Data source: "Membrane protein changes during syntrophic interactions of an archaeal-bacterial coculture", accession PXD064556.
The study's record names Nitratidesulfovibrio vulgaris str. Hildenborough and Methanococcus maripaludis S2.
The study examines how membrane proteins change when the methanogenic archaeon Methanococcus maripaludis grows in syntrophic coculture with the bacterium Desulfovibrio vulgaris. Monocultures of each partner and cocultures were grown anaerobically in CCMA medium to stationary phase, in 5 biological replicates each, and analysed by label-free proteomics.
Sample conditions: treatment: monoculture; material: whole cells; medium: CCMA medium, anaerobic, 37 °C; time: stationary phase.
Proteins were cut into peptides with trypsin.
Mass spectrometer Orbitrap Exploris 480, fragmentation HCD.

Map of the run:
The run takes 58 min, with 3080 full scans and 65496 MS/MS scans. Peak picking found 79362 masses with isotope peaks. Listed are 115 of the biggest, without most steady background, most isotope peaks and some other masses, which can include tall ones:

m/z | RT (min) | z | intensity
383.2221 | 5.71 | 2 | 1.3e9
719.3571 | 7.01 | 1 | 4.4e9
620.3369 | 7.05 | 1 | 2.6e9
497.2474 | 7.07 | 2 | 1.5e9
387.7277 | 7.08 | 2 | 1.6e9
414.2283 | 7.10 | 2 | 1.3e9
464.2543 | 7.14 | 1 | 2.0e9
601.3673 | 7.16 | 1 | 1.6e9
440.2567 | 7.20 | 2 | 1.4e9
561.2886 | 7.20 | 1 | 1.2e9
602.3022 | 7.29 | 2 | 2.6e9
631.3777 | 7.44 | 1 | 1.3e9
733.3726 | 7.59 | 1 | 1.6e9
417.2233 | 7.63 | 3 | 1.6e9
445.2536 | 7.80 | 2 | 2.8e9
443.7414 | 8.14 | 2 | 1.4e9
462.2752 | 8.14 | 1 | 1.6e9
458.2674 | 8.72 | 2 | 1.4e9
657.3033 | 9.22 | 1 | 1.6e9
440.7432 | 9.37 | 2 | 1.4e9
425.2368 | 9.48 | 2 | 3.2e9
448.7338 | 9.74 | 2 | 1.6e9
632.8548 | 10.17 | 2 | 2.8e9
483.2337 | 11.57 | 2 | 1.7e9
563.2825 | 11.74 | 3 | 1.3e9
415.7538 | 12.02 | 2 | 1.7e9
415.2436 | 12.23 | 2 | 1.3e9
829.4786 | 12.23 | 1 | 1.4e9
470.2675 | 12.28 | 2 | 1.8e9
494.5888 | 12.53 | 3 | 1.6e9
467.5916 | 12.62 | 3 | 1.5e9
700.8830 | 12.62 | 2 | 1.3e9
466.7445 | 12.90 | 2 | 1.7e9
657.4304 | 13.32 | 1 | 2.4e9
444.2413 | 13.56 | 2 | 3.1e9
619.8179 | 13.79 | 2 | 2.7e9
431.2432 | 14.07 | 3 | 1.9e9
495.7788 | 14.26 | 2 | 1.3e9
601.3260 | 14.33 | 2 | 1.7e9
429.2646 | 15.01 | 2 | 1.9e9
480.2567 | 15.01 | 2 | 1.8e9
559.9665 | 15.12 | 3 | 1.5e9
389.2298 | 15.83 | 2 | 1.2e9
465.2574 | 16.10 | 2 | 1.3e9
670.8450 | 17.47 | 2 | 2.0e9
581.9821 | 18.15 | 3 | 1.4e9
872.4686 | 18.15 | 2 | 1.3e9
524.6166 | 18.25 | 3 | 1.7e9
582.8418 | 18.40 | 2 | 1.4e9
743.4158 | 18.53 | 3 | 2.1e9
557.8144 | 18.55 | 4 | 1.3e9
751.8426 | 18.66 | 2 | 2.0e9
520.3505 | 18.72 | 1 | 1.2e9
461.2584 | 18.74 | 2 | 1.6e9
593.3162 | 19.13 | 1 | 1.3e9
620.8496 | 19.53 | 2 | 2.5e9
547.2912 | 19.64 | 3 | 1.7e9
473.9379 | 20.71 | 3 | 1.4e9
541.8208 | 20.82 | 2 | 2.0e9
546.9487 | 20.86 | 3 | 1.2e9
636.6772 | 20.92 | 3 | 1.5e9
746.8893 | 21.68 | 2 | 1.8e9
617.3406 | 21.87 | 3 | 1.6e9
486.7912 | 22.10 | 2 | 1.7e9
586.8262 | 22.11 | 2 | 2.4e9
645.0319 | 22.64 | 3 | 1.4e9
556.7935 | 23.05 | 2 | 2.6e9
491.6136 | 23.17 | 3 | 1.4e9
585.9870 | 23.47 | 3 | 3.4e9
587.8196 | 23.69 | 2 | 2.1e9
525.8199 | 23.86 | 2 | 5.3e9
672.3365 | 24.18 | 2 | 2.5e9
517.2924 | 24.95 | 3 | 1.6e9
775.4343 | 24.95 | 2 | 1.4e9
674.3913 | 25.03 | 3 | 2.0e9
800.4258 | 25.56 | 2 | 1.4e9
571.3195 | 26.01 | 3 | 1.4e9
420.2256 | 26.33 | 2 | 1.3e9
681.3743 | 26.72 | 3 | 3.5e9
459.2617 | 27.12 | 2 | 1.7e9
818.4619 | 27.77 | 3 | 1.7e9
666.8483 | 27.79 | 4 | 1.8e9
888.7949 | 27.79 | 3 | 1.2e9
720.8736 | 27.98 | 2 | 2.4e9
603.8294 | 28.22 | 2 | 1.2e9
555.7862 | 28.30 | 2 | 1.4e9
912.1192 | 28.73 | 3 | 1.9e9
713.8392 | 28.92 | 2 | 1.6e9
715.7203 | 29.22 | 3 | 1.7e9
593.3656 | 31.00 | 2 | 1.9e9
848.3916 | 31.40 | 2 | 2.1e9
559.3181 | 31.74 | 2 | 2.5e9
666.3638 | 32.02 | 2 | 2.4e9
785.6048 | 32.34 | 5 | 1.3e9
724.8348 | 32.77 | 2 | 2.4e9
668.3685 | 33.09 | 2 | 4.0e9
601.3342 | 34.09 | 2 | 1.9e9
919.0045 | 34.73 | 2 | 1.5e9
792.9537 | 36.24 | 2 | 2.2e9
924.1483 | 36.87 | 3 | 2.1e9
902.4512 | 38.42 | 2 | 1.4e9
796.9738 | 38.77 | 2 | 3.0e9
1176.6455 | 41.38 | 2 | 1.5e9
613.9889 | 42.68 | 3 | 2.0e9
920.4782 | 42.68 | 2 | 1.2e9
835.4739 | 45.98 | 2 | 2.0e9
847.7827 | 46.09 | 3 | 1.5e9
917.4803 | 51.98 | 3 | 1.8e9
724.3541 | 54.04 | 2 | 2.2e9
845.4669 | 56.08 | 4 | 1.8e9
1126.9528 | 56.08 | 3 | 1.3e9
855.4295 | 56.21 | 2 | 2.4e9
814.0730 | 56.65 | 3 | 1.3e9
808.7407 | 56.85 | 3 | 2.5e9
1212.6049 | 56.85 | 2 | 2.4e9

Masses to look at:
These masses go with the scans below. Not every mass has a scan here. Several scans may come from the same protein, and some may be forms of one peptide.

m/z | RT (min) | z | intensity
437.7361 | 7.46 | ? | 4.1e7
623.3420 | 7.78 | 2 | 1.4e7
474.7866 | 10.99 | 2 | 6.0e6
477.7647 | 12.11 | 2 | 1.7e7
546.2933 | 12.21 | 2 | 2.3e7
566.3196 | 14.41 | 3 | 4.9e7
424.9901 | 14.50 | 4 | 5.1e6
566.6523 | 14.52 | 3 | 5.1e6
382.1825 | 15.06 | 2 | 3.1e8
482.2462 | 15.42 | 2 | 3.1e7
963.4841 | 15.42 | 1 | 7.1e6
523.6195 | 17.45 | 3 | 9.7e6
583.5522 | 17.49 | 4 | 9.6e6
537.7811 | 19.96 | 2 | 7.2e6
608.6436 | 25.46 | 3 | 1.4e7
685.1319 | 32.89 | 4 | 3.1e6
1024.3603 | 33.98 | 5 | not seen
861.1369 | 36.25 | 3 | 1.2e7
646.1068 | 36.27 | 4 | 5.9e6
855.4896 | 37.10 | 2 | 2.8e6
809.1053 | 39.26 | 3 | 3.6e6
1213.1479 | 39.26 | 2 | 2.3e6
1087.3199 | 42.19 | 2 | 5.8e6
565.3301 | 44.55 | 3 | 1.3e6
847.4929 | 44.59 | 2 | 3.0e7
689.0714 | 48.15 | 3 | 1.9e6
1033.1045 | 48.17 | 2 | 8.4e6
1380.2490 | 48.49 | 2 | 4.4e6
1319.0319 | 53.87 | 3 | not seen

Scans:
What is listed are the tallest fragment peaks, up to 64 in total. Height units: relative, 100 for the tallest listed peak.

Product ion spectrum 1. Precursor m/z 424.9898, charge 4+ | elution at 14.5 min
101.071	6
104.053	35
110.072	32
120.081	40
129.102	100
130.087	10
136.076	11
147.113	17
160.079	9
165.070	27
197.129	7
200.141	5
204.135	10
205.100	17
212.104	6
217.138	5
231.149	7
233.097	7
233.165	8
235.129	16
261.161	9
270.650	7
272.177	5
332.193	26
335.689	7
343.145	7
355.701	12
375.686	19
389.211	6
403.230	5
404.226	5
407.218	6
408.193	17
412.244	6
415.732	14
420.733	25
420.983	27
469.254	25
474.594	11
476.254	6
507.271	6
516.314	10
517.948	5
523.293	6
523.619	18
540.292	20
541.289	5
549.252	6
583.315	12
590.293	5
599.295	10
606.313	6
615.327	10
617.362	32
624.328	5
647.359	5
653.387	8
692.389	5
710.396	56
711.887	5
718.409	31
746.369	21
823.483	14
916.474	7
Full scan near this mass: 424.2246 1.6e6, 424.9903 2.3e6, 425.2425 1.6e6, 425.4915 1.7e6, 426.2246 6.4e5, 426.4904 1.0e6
Proposed sequence: KFGAKPNMIGLAHGAGK
P(correct): 99%
Lower-ranked matches: none
Protein: Methanogenesis marker protein 7 (MMP0421, Q6M050)
Peak assignments: 104.053 = Imm-M | 110.072 = Imm-H | 120.081 = Imm-F | 129.102 = y1-H2O | 130.087 = y1-NH3 | 147.113 = y1 | 200.141 = int(AK) | 204.135 = y2 | 212.104 = int(PN) | 235.129 = y5²⁺ | 270.650 = y6²⁺ | 332.193 = y4 | 343.145 = int(PNM) | 355.701 = y8²⁺ | 389.211 = y12³⁺ | 404.226 = b4 | 412.244 = y9²⁺ | 420.733 = prec-NH3⁴⁺ | 420.983 = prec-NH3⁴⁺ iso1 | 469.254 = y5 | 474.594 = y15³⁺ | 523.619 = y16³⁺ | 540.292 = y6 | 583.315 = y12²⁺ | 647.359 = y13²⁺ | 710.396 = y8 | 711.887 = b14²⁺ | 823.483 = y9

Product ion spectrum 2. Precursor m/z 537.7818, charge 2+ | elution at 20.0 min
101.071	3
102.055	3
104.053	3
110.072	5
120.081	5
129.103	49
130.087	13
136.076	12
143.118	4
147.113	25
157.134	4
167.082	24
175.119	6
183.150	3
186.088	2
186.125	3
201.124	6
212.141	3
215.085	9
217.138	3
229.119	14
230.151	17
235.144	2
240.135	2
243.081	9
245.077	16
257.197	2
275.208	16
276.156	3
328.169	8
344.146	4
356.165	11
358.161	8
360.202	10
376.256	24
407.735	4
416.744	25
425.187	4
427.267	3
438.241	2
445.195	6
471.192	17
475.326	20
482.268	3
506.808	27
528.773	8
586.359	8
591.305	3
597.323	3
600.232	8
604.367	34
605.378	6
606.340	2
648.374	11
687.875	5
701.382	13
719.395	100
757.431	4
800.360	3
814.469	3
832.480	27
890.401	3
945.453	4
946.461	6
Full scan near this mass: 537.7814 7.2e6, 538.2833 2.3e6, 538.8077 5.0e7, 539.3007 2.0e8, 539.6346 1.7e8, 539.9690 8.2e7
Proposed sequence: [Gln->pyro-Glu]-QMIDEVTKK
P(correct): 99%
Lower-ranked matches: none
Protein: Methanogenesis marker protein 7 (MMP0421, Q6M050)
Peak assignments: 101.071 = Imm-Q | 102.055 = Imm-E | 104.053 = Imm-M | 129.103 = y1-H2O | 130.087 = y1-NH3 | 147.113 = y1 | 201.124 = int(VT) | 212.141 = int(TK-H2O) | 215.085 = a2 | 229.119 = int(ID) | 230.151 = int(TK) | 243.081 = b2 | 245.077 = int(DE) | 257.197 = y2-H2O | 275.208 = y2 | 328.169 = a3 | 344.146 = int(DEV) | 356.165 = b3 | 358.161 = int(IDE) | 360.202 = y6²⁺ | 376.256 = y3 | 407.735 = y7-H2O²⁺ | 416.744 = y7²⁺ | 445.195 = int(DEVT) | 471.192 = b4 | 475.326 = y4 | 482.268 = y8²⁺ | 528.773 = prec-H2O²⁺ | 586.359 = y5-H2O | 600.232 = b5 | 604.367 = y5 | 701.382 = y6-H2O | 719.395 = y6 | 814.469 = y7-H2O | 832.480 = y7

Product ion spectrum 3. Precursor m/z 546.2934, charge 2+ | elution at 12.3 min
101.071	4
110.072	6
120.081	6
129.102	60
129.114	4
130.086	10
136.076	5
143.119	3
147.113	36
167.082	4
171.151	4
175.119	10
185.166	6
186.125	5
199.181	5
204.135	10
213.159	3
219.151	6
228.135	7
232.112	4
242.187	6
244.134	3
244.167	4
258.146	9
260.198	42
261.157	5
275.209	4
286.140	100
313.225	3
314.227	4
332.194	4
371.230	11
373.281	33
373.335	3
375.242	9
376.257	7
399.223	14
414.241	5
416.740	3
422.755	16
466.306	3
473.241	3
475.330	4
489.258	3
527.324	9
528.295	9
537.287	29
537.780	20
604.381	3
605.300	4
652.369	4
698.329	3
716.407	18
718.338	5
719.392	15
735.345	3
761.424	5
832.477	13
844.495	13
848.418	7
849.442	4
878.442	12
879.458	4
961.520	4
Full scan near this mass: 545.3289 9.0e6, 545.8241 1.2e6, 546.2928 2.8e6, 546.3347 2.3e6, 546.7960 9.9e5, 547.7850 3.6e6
Relative to scan 2, this peptide measures about 17.02 Da heavier. The peaks in common include scan 2's y1, y2, y3, y4, y6, y7 and y7²⁺.
Proposed sequence: QMIDEVTKK
P(correct): 99%
Lower-ranked matches: none
Protein: Methanogenesis marker protein 7 (MMP0421, Q6M050)
Peak assignments: 101.071 = a1 | 129.102 = y1-H2O | 130.086 = y1-NH3 | 147.113 = y1 | 232.112 = a2 | 275.209 = y2 | 376.257 = y3 | 416.740 = y7²⁺ | 473.241 = b8²⁺ | 475.330 = y4 | 537.287 = prec-H2O²⁺ | 537.780 = prec-NH3²⁺ | 698.329 = b6-H2O | 719.392 = y6 | 832.477 = y7

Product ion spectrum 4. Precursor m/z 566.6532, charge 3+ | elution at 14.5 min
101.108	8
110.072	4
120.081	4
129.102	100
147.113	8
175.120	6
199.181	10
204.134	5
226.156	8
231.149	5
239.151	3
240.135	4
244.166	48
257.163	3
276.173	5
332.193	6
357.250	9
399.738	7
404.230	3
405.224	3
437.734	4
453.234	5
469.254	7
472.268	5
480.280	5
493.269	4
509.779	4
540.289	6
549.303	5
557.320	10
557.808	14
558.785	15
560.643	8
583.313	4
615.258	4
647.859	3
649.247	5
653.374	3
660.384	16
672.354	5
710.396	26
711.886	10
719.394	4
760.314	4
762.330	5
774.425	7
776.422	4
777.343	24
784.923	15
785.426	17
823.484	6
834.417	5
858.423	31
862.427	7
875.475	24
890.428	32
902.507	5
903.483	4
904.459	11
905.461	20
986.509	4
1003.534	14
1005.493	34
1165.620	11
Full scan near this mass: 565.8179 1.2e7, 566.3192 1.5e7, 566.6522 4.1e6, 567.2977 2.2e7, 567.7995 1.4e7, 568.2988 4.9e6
Proposed sequence: KFGAKPNMIGLAHGAGK at M+1
P(correct): 99%
Lower-ranked matches: none
Protein: Methanogenesis marker protein 7 (MMP0421, Q6M050)
Peak assignments: 101.108 = a1 | 110.072 = Imm-H | 120.081 = Imm-F | 129.102 = y1-H2O | 147.113 = y1 | 204.134 = y2 | 257.163 = y3-H2O | 276.173 = b2 | 332.193 = y4 | 404.230 = b4 | 437.734 = b8²⁺ | 469.254 = y5 | 540.289 = y6 | 560.643 = prec-NH3³⁺ | 583.313 = y12²⁺ | 653.374 = y7 | 710.396 = y8 | 711.886 = b14²⁺ | 784.923 = y16²⁺ | 785.426 = y16²⁺ iso1 | 823.484 = y9 | 1165.620 = y12

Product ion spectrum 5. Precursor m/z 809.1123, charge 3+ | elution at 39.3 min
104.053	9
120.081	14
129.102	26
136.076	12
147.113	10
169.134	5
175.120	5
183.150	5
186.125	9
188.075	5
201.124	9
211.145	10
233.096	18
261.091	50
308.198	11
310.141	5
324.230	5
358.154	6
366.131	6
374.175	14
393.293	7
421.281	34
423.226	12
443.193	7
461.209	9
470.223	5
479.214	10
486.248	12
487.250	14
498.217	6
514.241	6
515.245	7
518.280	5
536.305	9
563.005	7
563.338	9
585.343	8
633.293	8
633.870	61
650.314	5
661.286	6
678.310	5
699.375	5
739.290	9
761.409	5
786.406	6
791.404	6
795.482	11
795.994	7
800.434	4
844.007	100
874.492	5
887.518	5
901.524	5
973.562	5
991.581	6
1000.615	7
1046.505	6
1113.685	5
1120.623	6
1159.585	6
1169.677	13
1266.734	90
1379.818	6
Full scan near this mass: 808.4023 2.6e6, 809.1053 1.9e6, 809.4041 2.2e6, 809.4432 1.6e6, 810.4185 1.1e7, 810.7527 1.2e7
Proposed sequence: MELSYDPPIIPPVVLKDEIEK
P(correct): 90%
Lower-ranked matches: none
Protein: Methanogenesis marker protein 7 (MMP0421, Q6M050)
Peak assignments: 104.053 = Imm-M | 129.102 = y1-H2O | 136.076 = Imm-Y | 147.113 = y1 | 183.150 = int(PI-CO) | 201.124 = int(LS) | 211.145 = int(PI) | 233.096 = a2 | 261.091 = b2 | 308.198 = int(PPI) | 310.141 = int(DPP) | 324.230 = int(PII) | 366.131 = int(SYD) | 374.175 = b3 | 421.281 = int(PPII) | 423.226 = int(DPPI) | 443.193 = b4-H2O | 461.209 = b4 | 479.214 = int(LSYD) | 518.280 = y4 | 585.343 = y10²⁺ | 633.870 = y11²⁺ | 739.290 = b6 | 761.409 = y6 | 795.482 = y14²⁺ | 844.007 = y15²⁺ | 874.492 = y7 | 901.524 = y16²⁺ | 973.562 = y8 | 1159.585 = b10 | 1169.677 = y10 | 1266.734 = y11 | 1379.818 = y12

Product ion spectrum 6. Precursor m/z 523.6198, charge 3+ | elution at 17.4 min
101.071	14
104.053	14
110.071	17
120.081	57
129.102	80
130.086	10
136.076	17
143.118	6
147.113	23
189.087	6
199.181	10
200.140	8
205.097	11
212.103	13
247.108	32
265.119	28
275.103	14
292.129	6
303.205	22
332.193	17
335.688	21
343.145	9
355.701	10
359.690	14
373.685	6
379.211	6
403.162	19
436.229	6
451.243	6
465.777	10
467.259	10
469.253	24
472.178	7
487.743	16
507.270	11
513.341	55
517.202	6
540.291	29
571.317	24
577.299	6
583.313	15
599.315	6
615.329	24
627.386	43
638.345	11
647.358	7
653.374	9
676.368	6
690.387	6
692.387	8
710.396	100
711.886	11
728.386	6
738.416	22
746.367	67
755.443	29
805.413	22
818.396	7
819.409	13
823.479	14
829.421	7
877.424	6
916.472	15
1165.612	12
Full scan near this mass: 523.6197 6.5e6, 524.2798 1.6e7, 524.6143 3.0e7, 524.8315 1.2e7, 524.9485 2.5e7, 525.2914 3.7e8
Against scan 1, this peptide measures about 128.09 Da lighter. Recurring here: that scan's y4, y5, y6, y8, y8²⁺, y9, y12²⁺ and y13²⁺.
Proposed sequence: FGAKPNMIGLAHGAGK
P(correct): 99%
Lower-ranked matches: none
Protein: Methanogenesis marker protein 7 (MMP0421, Q6M050)
Peak assignments: 104.053 = Imm-M | 110.071 = Imm-H | 120.081 = Imm-F | 129.102 = y1-H2O | 130.086 = y1-NH3 | 147.113 = y1 | 200.140 = int(AK) | 205.097 = b2 | 212.103 = int(PN) | 332.193 = y4 | 343.145 = int(PNM) | 355.701 = y8²⁺ | 373.685 = b7²⁺ | 379.211 = int(GLAH) | 469.253 = y5 | 540.291 = y6 | 583.313 = y12²⁺ | 615.329 = b6 | 647.358 = y13²⁺ | 653.374 = y7 | 710.396 = y8 | 746.367 = b7 | 823.479 = y9 | 916.472 = b9 | 1165.612 = y12

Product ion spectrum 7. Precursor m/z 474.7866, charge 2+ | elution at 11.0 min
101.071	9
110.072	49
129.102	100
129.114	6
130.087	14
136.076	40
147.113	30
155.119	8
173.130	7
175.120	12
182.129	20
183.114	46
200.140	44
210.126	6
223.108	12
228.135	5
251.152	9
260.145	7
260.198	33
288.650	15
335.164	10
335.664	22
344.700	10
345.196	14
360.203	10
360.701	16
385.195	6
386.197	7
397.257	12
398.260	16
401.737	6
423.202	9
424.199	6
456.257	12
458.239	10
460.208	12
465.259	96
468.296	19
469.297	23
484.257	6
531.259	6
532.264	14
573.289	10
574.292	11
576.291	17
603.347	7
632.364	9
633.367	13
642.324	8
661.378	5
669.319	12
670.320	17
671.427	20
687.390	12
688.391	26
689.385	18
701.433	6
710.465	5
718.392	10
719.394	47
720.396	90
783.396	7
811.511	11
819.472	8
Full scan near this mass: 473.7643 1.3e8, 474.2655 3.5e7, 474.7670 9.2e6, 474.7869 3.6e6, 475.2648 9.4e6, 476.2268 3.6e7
Proposed sequence: no confident match

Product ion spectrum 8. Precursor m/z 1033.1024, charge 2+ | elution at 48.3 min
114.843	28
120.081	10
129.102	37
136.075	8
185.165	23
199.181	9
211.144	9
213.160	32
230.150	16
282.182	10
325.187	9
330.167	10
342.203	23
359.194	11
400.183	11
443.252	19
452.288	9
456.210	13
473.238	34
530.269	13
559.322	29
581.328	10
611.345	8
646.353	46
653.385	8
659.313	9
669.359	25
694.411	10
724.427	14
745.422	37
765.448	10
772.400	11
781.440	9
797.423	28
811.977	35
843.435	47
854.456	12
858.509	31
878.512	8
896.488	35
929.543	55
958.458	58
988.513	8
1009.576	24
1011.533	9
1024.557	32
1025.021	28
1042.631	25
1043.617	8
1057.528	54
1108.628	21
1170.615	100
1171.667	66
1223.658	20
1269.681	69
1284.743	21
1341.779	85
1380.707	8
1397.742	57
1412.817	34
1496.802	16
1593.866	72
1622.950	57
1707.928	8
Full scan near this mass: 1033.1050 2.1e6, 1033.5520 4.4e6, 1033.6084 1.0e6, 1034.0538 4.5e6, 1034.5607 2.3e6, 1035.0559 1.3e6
Proposed sequence: IVETPLAGIEIAIVSPSLSR
P(correct): 99%
Lower-ranked matches: none
Protein: Methanogenesis marker protein 7 (MMP0421, Q6M050)
Peak assignments: 185.165 = a2 | 213.160 = b2 | 282.182 = int(PLA) | 330.167 = int(VET) | 342.203 = b3 | 443.252 = b4 | 452.288 = int(PLAGI) | 559.322 = y5 | 581.328 = int(PLAGIE) | 646.353 = y6 | 653.385 = b6 | 724.427 = b7 | 745.422 = y7 | 781.440 = b8 | 811.977 = y16²⁺ | 858.509 = y8 | 929.543 = y9 | 1042.631 = y10 | 1171.667 = y11 | 1284.743 = y12 | 1341.779 = y13 | 1412.817 = y14 | 1622.950 = y16
Apparently also in the isolation window: TKENPVQVLVDALENSGPR, charge 2, m/z 1033.55; its peaks: 230.150 = b2 | 359.194 = b3 | 473.238 = b4 | 530.269 = y5 | 659.313 = y6 | 669.359 = b6 | 772.400 = y7 | 843.435 = y8 | 896.488 = b8 | 958.458 = y9 | 1009.576 = b9 | 1057.528 = y10 | 1170.615 = y11 | 1223.658 = b11 | 1269.681 = y12 | 1397.742 = y13 | 1496.802 = y14 | 1593.866 = y15

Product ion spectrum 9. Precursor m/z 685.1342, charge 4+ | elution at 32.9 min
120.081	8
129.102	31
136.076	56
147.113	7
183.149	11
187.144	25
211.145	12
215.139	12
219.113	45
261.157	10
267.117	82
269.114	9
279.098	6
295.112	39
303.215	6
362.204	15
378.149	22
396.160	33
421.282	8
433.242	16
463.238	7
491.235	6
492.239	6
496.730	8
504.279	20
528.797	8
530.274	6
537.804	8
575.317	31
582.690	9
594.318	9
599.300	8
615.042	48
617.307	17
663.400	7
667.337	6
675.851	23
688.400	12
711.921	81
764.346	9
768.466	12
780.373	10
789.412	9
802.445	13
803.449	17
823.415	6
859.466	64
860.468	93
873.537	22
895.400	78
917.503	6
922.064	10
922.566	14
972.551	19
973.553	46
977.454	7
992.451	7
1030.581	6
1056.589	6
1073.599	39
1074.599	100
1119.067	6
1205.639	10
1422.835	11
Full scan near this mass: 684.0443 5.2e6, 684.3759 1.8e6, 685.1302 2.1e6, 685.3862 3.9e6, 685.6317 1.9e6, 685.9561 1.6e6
Proposed sequence: RMELSYDPPIIPPVVLKDEIEKR
P(correct): 99%
Lower-ranked matches: none
Protein: Methanogenesis marker protein 7 (MMP0421, Q6M050)
Peak assignments: 136.076 = Imm-Y | 303.215 = y2 | 421.282 = int(PPII) | 496.730 = b8²⁺ | 530.274 = b4 | 582.690 = y15³⁺ | 599.300 = b5-H2O | 615.042 = y16³⁺ | 617.307 = b5 | 663.400 = y11²⁺ | 711.921 = y12²⁺ | 768.466 = y13²⁺ | 780.373 = b6 | 789.412 = y6 | 873.537 = y15²⁺ | 895.400 = b7 | 917.503 = y7 | 922.064 = y16²⁺ | 922.566 = y16²⁺ iso1 | 992.451 = b8 | 1030.581 = y8 | 1422.835 = y12

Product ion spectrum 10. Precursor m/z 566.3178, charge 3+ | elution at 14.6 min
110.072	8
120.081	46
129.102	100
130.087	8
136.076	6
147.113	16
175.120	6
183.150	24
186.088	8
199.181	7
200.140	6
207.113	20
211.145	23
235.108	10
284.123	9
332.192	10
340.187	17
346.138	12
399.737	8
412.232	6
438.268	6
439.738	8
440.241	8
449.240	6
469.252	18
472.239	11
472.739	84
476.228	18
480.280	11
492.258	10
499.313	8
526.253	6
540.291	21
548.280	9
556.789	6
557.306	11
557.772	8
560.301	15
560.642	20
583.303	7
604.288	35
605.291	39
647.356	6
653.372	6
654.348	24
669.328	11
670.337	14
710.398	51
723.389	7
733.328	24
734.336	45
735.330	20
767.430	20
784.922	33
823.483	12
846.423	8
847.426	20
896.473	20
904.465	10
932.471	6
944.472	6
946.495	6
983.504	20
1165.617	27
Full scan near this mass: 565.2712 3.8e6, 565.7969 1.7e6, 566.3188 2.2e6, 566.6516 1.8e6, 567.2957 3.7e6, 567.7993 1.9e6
Same neutral mass as scan 1, in a different charge state and at about the same time. Shared peaks include that scan's y1, y4, y5, y6, y8, y9, y12²⁺ and y13²⁺.
Proposed sequence: KFGAKPNMIGLAHGAGK
P(correct): 99%
Lower-ranked matches: none
Protein: Methanogenesis marker protein 7 (MMP0421, Q6M050)
Peak assignments: 110.072 = Imm-H | 120.081 = Imm-F | 129.102 = y1-H2O | 130.087 = y1-NH3 | 147.113 = y1 | 186.088 = int(GAG) | 332.192 = y4 | 469.252 = y5 | 540.291 = y6 | 560.642 = prec-NH3³⁺ | 583.303 = y12²⁺ | 647.356 = y13²⁺ | 653.372 = y7 | 710.398 = y8 | 784.922 = y16²⁺ | 823.483 = y9 | 1165.617 = y12
Apparently also in the isolation window: ADPLEGAPM[Oxidation]GR, charge 2, m/z 565.27; its peaks: 175.120 = y1 | 284.123 = b3 | 476.228 = y4 | 526.253 = b5 | 604.288 = y6 | 733.328 = y7

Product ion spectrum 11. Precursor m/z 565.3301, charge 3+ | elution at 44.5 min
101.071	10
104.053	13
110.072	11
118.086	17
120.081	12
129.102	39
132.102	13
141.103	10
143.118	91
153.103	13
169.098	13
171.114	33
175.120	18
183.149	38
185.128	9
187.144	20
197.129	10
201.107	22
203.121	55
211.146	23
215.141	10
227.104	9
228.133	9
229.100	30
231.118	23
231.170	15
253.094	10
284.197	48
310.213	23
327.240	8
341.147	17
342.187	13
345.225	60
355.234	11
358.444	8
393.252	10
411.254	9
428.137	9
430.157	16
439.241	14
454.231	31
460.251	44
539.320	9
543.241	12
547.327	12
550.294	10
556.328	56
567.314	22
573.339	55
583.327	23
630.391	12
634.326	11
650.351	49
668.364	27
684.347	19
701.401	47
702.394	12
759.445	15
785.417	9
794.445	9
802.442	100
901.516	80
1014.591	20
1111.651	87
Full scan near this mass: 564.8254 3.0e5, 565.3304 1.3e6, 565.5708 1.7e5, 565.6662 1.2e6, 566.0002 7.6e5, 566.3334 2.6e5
Proposed sequence: GILAPMPIVTQLDGLR
P(correct): 50%
Lower-ranked matches: GLLAPMPIVTQLDGLR (prob. 50%)
The I/L forms fit the peaks equally well.
Protein: Methanogenesis marker protein 7 (MMP0421, Q6M050)
Peak assignments for the leading candidate: 101.071 = Imm-Q | 104.053 = Imm-M | 141.103 = int(AP-CO) | 143.118 = a2 | 153.103 = b2-H2O | 169.098 = int(AP) | 171.114 = b2 | 175.120 = y1 | 183.149 = int(PI-CO) | 185.128 = int(LA) | 201.107 = int(PM-CO) | 211.146 = int(PI) | 229.100 = int(PM) | 284.197 = b3 | 310.213 = int(PIV) | 327.240 = a4 | 342.187 = int(MPI) | 345.225 = y3 | 355.234 = b4 | 439.241 = int(PMPI) | 460.251 = y4 | 539.320 = int(PIVTQ) | 547.327 = y10-H2O²⁺ | 556.328 = y10²⁺ | 573.339 = y5 | 583.327 = b6 | 701.401 = y6 | 785.417 = y7-NH3 | 802.442 = y7 | 901.516 = y8 | 1014.591 = y9 | 1111.651 = y10

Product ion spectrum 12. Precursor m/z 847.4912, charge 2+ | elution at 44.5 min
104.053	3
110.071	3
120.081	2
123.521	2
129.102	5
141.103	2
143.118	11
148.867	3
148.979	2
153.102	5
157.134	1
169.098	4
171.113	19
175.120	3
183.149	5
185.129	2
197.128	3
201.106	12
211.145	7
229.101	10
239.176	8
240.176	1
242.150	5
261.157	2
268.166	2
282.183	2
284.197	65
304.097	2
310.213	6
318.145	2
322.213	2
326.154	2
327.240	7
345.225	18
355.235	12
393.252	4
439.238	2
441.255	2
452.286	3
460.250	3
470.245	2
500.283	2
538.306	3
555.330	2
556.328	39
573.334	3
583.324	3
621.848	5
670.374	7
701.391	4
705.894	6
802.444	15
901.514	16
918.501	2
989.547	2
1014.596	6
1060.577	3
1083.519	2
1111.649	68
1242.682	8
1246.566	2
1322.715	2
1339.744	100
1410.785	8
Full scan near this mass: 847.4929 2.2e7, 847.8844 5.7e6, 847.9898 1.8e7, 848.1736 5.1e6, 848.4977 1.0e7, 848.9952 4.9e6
Proposed sequence: GILAPMPIVTQLDGLR
P(correct): 50%
Lower-ranked matches: GLLAPMPIVTQLDGLR (prob. 50%)
The I/L forms fit the peaks equally well.
Protein: Methanogenesis marker protein 7 (MMP0421, Q6M050)
Peak assignments for the leading candidate: 104.053 = Imm-M | 141.103 = int(AP-CO) | 143.118 = a2 | 153.102 = b2-H2O | 157.134 = int(LA-CO) | 169.098 = int(AP) | 171.113 = b2 | 175.120 = y1 | 183.149 = int(PI-CO) | 185.129 = int(LA) | 201.106 = int(PM-CO) | 211.145 = int(PI) | 229.101 = int(PM) | 242.150 = int(QL) | 282.183 = int(LAP) | 284.197 = b3 | 310.213 = int(PIV) | 326.154 = int(PMP) | 327.240 = a4 | 345.225 = y3 | 355.235 = b4 | 439.238 = int(PMPI) | 441.255 = int(MPIV) | 452.286 = b5 | 460.250 = y4 | 538.306 = int(PMPIV) | 555.330 = y5-H2O | 556.328 = y10²⁺ | 573.334 = y5 | 583.324 = b6 | 621.848 = y11²⁺ | 670.374 = y12²⁺ | 701.391 = y6 | 705.894 = y13²⁺ | 802.444 = y7 | 901.514 = y8 | 1014.596 = y9 | 1111.649 = y10 | 1242.682 = y11 | 1322.715 = y12-NH3 | 1339.744 = y12 | 1410.785 = y13

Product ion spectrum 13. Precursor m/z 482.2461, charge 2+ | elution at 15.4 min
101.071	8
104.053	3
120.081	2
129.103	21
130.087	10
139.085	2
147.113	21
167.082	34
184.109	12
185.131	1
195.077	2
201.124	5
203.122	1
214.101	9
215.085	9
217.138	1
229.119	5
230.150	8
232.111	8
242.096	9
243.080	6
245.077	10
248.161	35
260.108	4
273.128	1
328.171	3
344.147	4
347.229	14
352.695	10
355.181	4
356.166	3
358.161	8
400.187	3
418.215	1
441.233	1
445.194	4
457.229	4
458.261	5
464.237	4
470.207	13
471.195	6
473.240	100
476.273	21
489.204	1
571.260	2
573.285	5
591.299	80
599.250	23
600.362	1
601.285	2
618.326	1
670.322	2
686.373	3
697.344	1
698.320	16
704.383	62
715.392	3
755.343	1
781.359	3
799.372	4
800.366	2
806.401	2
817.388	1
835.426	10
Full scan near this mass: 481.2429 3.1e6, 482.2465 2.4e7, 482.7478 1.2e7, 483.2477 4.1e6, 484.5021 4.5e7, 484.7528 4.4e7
Compared with scan 3, the neutral mass is about 128.09 Da lighter. The peaks in common include scan 3's y1. Shifted by that mass, divided by the ion's charge: that scan's y3 to 248.161 (y2 here), y4 to 347.229 (y3 here), y6 to 591.299 (y5 here), y7 to 704.383 (y6 here), y7²⁺ to 352.695 (y6²⁺ here).
Proposed sequence: QMIDEVTK
P(correct): 99%
Lower-ranked matches: none
Protein: Methanogenesis marker protein 7 (MMP0421, Q6M050)
Peak assignments: 101.071 = a1 | 104.053 = Imm-M | 129.103 = y1-H2O | 130.087 = y1-NH3 | 147.113 = y1 | 201.124 = int(VT) | 229.119 = int(ID) | 230.150 = y2-H2O | 232.111 = a2 | 242.096 = b2-H2O | 243.080 = b2-NH3 | 245.077 = int(DE) | 248.161 = y2 | 260.108 = b2 | 344.147 = int(DEV) | 347.229 = y3 | 352.695 = y6²⁺ | 355.181 = b3-H2O | 356.166 = b3-NH3 | 358.161 = int(IDE) | 418.215 = y7²⁺ | 445.194 = int(DEVT) | 457.229 = int(IDEV) | 458.261 = y4-H2O | 470.207 = b4-H2O | 471.195 = b4-NH3 | 473.240 = prec-H2O²⁺ | 476.273 = y4 | 489.204 = int(MIDE) | 573.285 = y5-H2O | 591.299 = y5 | 599.250 = b5-H2O | 686.373 = y6-H2O | 698.320 = b6-H2O | 704.383 = y6 | 799.372 = b7-H2O | 835.426 = y7

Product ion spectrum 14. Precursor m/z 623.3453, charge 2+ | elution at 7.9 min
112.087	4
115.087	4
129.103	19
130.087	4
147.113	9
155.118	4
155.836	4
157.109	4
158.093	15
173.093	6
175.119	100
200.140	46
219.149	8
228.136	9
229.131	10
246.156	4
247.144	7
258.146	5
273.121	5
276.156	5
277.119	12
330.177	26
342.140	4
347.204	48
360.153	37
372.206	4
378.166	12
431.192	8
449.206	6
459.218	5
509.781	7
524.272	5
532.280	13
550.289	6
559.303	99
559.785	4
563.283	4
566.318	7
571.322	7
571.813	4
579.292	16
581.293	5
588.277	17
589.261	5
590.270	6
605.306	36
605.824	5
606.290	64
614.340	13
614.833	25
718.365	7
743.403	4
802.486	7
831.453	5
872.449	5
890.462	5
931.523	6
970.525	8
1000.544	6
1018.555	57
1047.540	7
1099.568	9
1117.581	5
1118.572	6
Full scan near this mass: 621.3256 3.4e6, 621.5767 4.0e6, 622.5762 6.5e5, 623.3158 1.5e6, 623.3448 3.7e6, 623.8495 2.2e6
Proposed sequence: NISEIREKEK
P(correct): 99%
Lower-ranked matches: none
Protein: Methanogenesis marker protein 7 (MMP0421, Q6M050)
Peak assignments: 112.087 = Imm-R-NH3 | 129.103 = y1-H2O | 130.087 = y1-NH3 | 147.113 = y1 | 200.140 = a2 | 228.136 = b2 | 258.146 = y2-H2O | 276.156 = y2 | 509.781 = y8²⁺ | 550.289 = b9²⁺ | 566.318 = y9²⁺ | 614.340 = prec-H2O²⁺ | 614.833 = prec-NH3²⁺ | 802.486 = y6 | 931.523 = y7 | 970.525 = b8 | 1000.544 = y8-H2O | 1018.555 = y8 | 1099.568 = b9

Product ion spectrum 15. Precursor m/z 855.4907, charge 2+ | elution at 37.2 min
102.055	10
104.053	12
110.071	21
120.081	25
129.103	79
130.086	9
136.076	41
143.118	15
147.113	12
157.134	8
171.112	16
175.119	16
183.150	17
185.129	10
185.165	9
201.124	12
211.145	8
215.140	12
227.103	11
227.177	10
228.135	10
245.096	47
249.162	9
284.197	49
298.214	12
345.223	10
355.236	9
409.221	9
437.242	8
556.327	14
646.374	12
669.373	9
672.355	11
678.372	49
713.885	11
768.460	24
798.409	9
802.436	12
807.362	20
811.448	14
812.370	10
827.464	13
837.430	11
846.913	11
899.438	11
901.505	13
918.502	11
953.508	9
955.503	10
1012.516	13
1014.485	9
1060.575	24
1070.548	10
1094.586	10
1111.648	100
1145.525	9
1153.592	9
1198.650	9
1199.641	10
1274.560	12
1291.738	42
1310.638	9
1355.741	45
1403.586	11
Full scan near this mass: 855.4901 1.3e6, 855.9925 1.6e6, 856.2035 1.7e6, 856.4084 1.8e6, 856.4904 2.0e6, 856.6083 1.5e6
Proposed sequence: GILAPM[Oxidation]PIVTQLDGLR
P(correct): 50%
Lower-ranked matches: GLLAPM[Oxidation]PIVTQLDGLR (prob. 50%)
The I/L forms fit the peaks equally well.
Protein: Methanogenesis marker protein 7 (MMP0421, Q6M050)
Peak assignments for the leading candidate: 104.053 = Imm-M | 143.118 = a2 | 171.112 = b2 | 175.119 = y1 | 284.197 = b3 | 298.214 = int(ILA) | 345.223 = y3 | 355.236 = b4 | 556.327 = y10²⁺ | 646.374 = y12-CH4SO²⁺ | 669.373 = y12-H2O²⁺ | 678.372 = y12²⁺ | 713.885 = y13²⁺ | 802.436 = y7 | 901.505 = y8 | 1111.648 = y10 | 1291.738 = y12-CH4SO | 1355.741 = y12

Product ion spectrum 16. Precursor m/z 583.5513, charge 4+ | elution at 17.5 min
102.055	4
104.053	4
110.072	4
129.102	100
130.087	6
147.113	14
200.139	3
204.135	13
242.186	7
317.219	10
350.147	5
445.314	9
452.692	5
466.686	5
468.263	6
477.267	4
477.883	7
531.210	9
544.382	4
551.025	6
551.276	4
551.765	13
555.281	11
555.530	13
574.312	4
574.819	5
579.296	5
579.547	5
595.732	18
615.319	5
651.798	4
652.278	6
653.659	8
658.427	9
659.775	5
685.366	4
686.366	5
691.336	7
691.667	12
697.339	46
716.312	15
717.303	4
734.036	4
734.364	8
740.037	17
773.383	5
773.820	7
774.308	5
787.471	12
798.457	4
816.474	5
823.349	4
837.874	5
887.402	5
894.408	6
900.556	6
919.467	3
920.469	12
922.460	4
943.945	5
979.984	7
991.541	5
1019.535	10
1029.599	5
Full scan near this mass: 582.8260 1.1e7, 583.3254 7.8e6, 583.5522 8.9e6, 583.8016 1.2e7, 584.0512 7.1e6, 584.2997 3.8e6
Proposed sequence: IKMDYDRNHEEIENVKIGK
P(correct): 99%
Lower-ranked matches: none
Protein: Methanogenesis marker protein 7 (MMP0421, Q6M050)
Peak assignments: 102.055 = Imm-E | 104.053 = Imm-M | 110.072 = Imm-H | 129.102 = y1-H2O | 130.087 = y1-NH3 | 147.113 = y1 | 204.135 = y2 | 242.186 = b2 | 317.219 = y3 | 445.314 = y4 | 477.883 = b11³⁺ | 544.382 = y5 | 555.281 = y18⁴⁺ | 555.530 = y18⁴⁺ iso1 | 579.296 = prec-NH3⁴⁺ | 579.547 = prec-NH3⁴⁺ iso1 | 615.319 = y15³⁺ | 651.798 = b10²⁺ | 653.659 = y16³⁺ | 658.427 = y6 | 697.339 = y17³⁺ | 740.037 = y18³⁺ | 787.471 = y7 | 894.408 = b14²⁺ | 900.556 = y8 | 943.945 = b15²⁺ | 979.984 = y16²⁺ | 1029.599 = y9

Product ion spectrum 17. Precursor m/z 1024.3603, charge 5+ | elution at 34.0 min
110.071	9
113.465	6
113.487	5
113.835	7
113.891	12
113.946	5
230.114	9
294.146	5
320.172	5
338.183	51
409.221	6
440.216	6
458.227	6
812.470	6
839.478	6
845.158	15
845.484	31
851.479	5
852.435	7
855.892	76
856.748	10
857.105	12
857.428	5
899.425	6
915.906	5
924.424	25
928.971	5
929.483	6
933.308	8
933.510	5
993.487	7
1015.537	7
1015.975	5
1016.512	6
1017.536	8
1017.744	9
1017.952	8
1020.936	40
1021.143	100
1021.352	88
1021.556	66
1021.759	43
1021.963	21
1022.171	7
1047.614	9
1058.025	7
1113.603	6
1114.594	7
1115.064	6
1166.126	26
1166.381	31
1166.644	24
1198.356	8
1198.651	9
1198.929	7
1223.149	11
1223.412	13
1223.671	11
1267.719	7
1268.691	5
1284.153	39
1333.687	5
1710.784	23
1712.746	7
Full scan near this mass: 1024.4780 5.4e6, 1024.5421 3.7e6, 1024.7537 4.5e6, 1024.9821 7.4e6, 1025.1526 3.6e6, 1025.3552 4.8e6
Proposed sequence: unassigned

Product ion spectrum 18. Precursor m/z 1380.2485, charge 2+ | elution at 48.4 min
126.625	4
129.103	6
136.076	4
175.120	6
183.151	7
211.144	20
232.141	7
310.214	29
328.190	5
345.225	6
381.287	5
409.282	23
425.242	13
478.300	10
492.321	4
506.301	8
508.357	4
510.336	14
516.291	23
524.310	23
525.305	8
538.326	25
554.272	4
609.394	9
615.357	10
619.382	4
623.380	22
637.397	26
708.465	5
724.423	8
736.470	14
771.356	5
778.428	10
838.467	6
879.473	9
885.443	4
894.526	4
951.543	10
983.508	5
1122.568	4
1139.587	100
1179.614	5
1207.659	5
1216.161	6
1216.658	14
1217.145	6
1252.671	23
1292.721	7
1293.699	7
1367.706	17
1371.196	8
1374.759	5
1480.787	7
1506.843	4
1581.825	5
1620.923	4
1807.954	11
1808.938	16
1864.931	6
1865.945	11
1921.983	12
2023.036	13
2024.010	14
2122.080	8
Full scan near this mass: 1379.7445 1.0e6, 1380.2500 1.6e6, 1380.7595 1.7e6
Proposed sequence: VDIPLVVTGGPETLDIPYTYVGNLGR at M+1
P(correct): 99%
Lower-ranked matches: none
Protein: Methanogenesis marker protein 7 (MMP0421, Q6M050)
Peak assignments: 136.076 = Imm-Y | 175.120 = y1 | 183.151 = int(IP-CO) | 211.144 = int(IP) | 232.141 = y2 | 310.214 = int(PLV) | 328.190 = b3 | 345.225 = y3 | 409.282 = int(PLVV) | 425.242 = b4 | 516.291 = y5 | 538.326 = b5 | 615.357 = y6 | 619.382 = b6-H2O | 637.397 = b6 | 708.465 = a7 | 736.470 = b7 | 778.428 = y7 | 879.473 = y8 | 894.526 = b9 | 951.543 = b10 | 1122.568 = y10-NH3 | 1139.587 = y10 | 1207.659 = y23-NH3²⁺ | 1216.161 = y23²⁺ | 1216.658 = y23²⁺ iso1 | 1252.671 = y11 | 1367.706 = y12 | 1480.787 = y13 | 1581.825 = y14 | 1807.954 = y16 | 1864.931 = y17 | 1865.945 = y17 iso1 | 1921.983 = y18 | 2023.036 = y19 | 2122.080 = y20

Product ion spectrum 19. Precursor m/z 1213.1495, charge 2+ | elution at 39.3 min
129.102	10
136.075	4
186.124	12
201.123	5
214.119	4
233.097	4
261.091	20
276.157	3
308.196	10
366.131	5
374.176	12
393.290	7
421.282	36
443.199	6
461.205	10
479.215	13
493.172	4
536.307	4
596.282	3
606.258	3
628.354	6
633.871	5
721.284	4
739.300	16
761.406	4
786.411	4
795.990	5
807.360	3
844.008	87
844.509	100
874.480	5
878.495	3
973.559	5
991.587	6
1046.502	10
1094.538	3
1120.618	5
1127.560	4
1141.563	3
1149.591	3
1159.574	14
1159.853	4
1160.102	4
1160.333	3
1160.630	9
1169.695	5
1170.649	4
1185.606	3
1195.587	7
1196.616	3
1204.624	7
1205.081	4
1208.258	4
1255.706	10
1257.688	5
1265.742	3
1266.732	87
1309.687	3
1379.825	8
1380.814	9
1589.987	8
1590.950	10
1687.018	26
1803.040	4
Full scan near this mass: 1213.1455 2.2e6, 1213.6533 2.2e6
The same neutral mass as scan 5, in a different charge state and at about the same time. The peaks in common include that scan's b6, b10, y6, y8, y11, y11²⁺, y12 and y15²⁺.
Proposed sequence: MELSYDPPIIPPVVLKDEIEK
P(correct): 99%
Lower-ranked matches: none
Protein: Methanogenesis marker protein 7 (MMP0421, Q6M050)
Peak assignments: 129.102 = y1-H2O | 136.075 = Imm-Y | 201.123 = int(LS) | 233.097 = a2 | 261.091 = b2 | 276.157 = y2 | 308.196 = int(PPI) | 366.131 = int(SYD) | 374.176 = b3 | 421.282 = int(PPII) | 443.199 = b4-H2O | 461.205 = b4 | 479.215 = int(LSYD) | 606.258 = b5-H2O | 633.871 = y11²⁺ | 721.284 = b6-H2O | 739.300 = b6 | 761.406 = y6 | 844.008 = y15²⁺ | 844.509 = y15²⁺ iso1 | 973.559 = y8 | 1141.563 = b10-H2O | 1159.574 = b10 | 1266.732 = y11 | 1379.825 = y12 | 1687.018 = y15

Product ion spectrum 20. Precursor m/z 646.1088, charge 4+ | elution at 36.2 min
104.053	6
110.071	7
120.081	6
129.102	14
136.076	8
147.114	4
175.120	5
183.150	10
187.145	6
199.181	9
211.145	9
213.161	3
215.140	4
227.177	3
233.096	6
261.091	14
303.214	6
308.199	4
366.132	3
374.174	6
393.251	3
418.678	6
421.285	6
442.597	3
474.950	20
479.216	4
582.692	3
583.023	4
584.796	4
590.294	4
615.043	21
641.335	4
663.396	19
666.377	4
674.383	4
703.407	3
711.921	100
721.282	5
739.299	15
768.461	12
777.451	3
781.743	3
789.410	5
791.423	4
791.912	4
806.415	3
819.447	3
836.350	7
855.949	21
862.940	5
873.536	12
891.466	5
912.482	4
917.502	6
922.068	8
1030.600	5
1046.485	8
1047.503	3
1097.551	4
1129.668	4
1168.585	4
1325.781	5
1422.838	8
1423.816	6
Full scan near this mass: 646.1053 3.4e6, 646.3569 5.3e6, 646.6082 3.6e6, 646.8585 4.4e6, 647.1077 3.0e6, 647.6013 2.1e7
Compared with scan 5, the neutral mass is about 156.09 Da heavier. Recurring here: scan 5's b2, b3 and b6. Moved by the same mass: that scan's y4 to 674.383 (y5 here), y6 to 917.502 (y7 here), y7 to 1030.600 (y8 here), y8 to 1129.668 (y9 here), y10 to 1325.781 (y11 here).
Proposed sequence: MELSYDPPIIPPVVLKDEIEKR
P(correct): 99%
Lower-ranked matches: none
Protein: Methanogenesis marker protein 7 (MMP0421, Q6M050)
Peak assignments: 104.053 = Imm-M | 136.076 = Imm-Y | 175.120 = y1 | 183.150 = int(PI-CO) | 199.181 = int(II-CO) | 211.145 = int(PI) | 213.161 = int(VL) | 227.177 = int(II) | 233.096 = a2 | 261.091 = b2 | 303.214 = y2 | 308.199 = int(PPI) | 366.132 = int(SYD) | 374.174 = b3 | 393.251 = int(PPVV) | 421.285 = int(PPII) | 442.597 = y11³⁺ | 474.950 = y12³⁺ | 479.216 = int(LSYD) | 582.692 = y15³⁺ | 583.023 = y15³⁺ iso1 | 615.043 = y16³⁺ | 663.396 = y11²⁺ | 674.383 = y5 | 703.407 = y12-NH3²⁺ | 711.921 = y12²⁺ | 721.282 = b6-H2O | 739.299 = b6 | 768.461 = y13²⁺ | 789.410 = y6 | 836.350 = b7 | 873.536 = y15²⁺ | 917.502 = y7 | 922.068 = y16²⁺ | 1030.600 = y8 | 1046.485 = b9 | 1129.668 = y9 | 1325.781 = y11 | 1422.838 = y12

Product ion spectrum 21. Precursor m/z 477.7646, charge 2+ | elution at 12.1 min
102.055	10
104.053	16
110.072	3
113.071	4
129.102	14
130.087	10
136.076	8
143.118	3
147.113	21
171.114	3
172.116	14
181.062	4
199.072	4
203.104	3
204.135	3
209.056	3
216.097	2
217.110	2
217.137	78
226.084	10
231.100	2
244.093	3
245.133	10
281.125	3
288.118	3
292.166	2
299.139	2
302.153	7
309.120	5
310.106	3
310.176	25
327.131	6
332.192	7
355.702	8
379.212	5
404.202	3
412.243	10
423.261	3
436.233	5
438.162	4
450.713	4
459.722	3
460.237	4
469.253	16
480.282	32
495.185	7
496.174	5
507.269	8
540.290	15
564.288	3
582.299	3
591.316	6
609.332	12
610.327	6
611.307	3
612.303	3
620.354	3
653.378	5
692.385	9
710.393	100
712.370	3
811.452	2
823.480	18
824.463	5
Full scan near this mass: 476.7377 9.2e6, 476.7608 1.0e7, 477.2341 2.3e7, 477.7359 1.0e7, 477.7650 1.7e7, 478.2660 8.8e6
Compared with scan 6, the neutral mass is about 614.32 Da lighter. Shared peaks include scan 6's y1, y4, y5, y6, y7, y8, y8²⁺ and y9. Shifted by that mass: that scan's b9 to 302.153 (b3 here).
Proposed sequence: MIGLAHGAGK
P(correct): 99%
Lower-ranked matches: none
Protein: Methanogenesis marker protein 7 (MMP0421, Q6M050)
Peak assignments: 104.053 = Imm-M | 110.072 = Imm-H | 129.102 = y1-H2O | 130.087 = y1-NH3 | 143.118 = int(IG-CO) | 147.113 = y1 | 171.114 = int(IG) | 204.135 = y2 | 217.137 = a2 | 245.133 = b2 | 302.153 = b3 | 332.192 = y4 | 355.702 = y8²⁺ | 379.212 = int(GLAH) | 412.243 = y9²⁺ | 469.253 = y5 | 540.290 = y6 | 653.378 = y7 | 710.393 = y8 | 823.480 = y9

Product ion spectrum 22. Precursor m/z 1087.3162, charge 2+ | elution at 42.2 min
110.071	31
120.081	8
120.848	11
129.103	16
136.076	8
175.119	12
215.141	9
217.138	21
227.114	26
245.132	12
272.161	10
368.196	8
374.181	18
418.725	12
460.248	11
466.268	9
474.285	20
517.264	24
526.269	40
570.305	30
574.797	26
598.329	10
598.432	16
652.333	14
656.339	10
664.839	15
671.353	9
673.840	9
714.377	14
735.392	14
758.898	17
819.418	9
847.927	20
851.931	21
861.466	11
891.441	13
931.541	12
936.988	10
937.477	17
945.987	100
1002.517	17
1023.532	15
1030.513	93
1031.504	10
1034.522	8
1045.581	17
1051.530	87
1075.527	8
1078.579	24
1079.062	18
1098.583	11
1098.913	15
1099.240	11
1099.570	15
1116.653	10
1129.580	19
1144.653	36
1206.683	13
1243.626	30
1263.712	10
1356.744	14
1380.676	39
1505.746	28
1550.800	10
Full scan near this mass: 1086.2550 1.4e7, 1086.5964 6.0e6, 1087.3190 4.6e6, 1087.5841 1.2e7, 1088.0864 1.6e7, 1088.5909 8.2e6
Proposed sequence: no peptide assigned
Seems to contain ions of: LGLPVGSGIHNVPSAWDWLR, charge 2, m/z 1087.58; its peaks: 175.119 = y1 | 474.285 = y3 | 931.541 = b10 | 1030.513 = y8 | 1045.581 = b11 | 1129.580 = y9 | 1144.653 = b12 | 1243.626 = y10 | 1380.676 = y11

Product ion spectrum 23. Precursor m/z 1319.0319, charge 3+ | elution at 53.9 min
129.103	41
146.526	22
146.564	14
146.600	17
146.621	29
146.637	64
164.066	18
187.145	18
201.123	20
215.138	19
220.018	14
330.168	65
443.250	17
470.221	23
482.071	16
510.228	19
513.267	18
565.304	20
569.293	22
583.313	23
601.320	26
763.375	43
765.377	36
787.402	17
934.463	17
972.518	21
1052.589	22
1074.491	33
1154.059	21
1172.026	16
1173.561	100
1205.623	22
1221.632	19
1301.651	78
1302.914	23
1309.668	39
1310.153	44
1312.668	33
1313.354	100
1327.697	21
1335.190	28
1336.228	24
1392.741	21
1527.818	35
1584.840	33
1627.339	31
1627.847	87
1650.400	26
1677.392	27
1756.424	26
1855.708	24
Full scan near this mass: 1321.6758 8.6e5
Proposed sequence: unassigned

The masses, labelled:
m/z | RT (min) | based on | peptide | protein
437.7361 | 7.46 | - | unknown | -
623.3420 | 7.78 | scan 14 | NISEIREKEK | Methanogenesis marker protein 7 (Q6M050)
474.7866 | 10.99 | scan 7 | unknown | -
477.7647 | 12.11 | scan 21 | MIGLAHGAGK | Methanogenesis marker protein 7 (Q6M050)
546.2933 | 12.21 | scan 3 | QMIDEVTKK | Methanogenesis marker protein 7 (Q6M050)
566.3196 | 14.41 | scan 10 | KFGAKPNMIGLAHGAGK | Methanogenesis marker protein 7 (Q6M050)
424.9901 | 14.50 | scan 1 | KFGAKPNMIGLAHGAGK | Methanogenesis marker protein 7 (Q6M050)
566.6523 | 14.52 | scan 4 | KFGAKPNMIGLAHGAGK at M+1 | Methanogenesis marker protein 7 (Q6M050)
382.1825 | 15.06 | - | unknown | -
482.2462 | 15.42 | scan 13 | QMIDEVTK | Methanogenesis marker protein 7 (Q6M050)
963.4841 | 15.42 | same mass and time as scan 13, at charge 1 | QMIDEVTK | Methanogenesis marker protein 7 (Q6M050)
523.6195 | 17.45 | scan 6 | FGAKPNMIGLAHGAGK | Methanogenesis marker protein 7 (Q6M050)
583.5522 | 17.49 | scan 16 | IKMDYDRNHEEIENVKIGK | Methanogenesis marker protein 7 (Q6M050)
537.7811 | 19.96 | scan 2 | [Gln->pyro-Glu]-QMIDEVTKK | Methanogenesis marker protein 7 (Q6M050)
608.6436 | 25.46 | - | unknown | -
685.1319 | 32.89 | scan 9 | RMELSYDPPIIPPVVLKDEIEKR | Methanogenesis marker protein 7 (Q6M050)
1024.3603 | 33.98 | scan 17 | unknown | -
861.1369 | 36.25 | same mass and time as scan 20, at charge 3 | MELSYDPPIIPPVVLKDEIEKR | Methanogenesis marker protein 7 (Q6M050)
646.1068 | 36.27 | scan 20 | MELSYDPPIIPPVVLKDEIEKR | Methanogenesis marker protein 7 (Q6M050)
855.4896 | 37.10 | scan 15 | GILAPM[Oxidation]PIVTQLDGLR (I or L uncertain) | Methanogenesis marker protein 7 (Q6M050)
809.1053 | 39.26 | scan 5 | MELSYDPPIIPPVVLKDEIEK | Methanogenesis marker protein 7 (Q6M050)
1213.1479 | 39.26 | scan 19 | MELSYDPPIIPPVVLKDEIEK | Methanogenesis marker protein 7 (Q6M050)
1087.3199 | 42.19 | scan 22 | unknown | -
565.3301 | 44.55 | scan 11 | GILAPMPIVTQLDGLR (I or L uncertain) | Methanogenesis marker protein 7 (Q6M050)
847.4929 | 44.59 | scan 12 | GILAPMPIVTQLDGLR (I or L uncertain) | Methanogenesis marker protein 7 (Q6M050)
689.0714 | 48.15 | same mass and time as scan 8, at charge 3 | IVETPLAGIEIAIVSPSLSR | Methanogenesis marker protein 7 (Q6M050)
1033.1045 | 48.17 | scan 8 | IVETPLAGIEIAIVSPSLSR | Methanogenesis marker protein 7 (Q6M050)
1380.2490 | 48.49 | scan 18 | VDIPLVVTGGPETLDIPYTYVGNLGR at M+1 | Methanogenesis marker protein 7 (Q6M050)
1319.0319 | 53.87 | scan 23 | unknown | -

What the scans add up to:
- Scans 1, 2, 3, 4, 5, 6, 8, 9, 10, 11, 12, 13, 14, 15, 16, 18, 19, 20 and 21: 13 peptides of Methanogenesis marker protein 7 (MMP0421, Q6M050). These scans cover residues 63-82, 98-124, 153-178, 194-202, 207-229 and 235-269 of its 304 residues.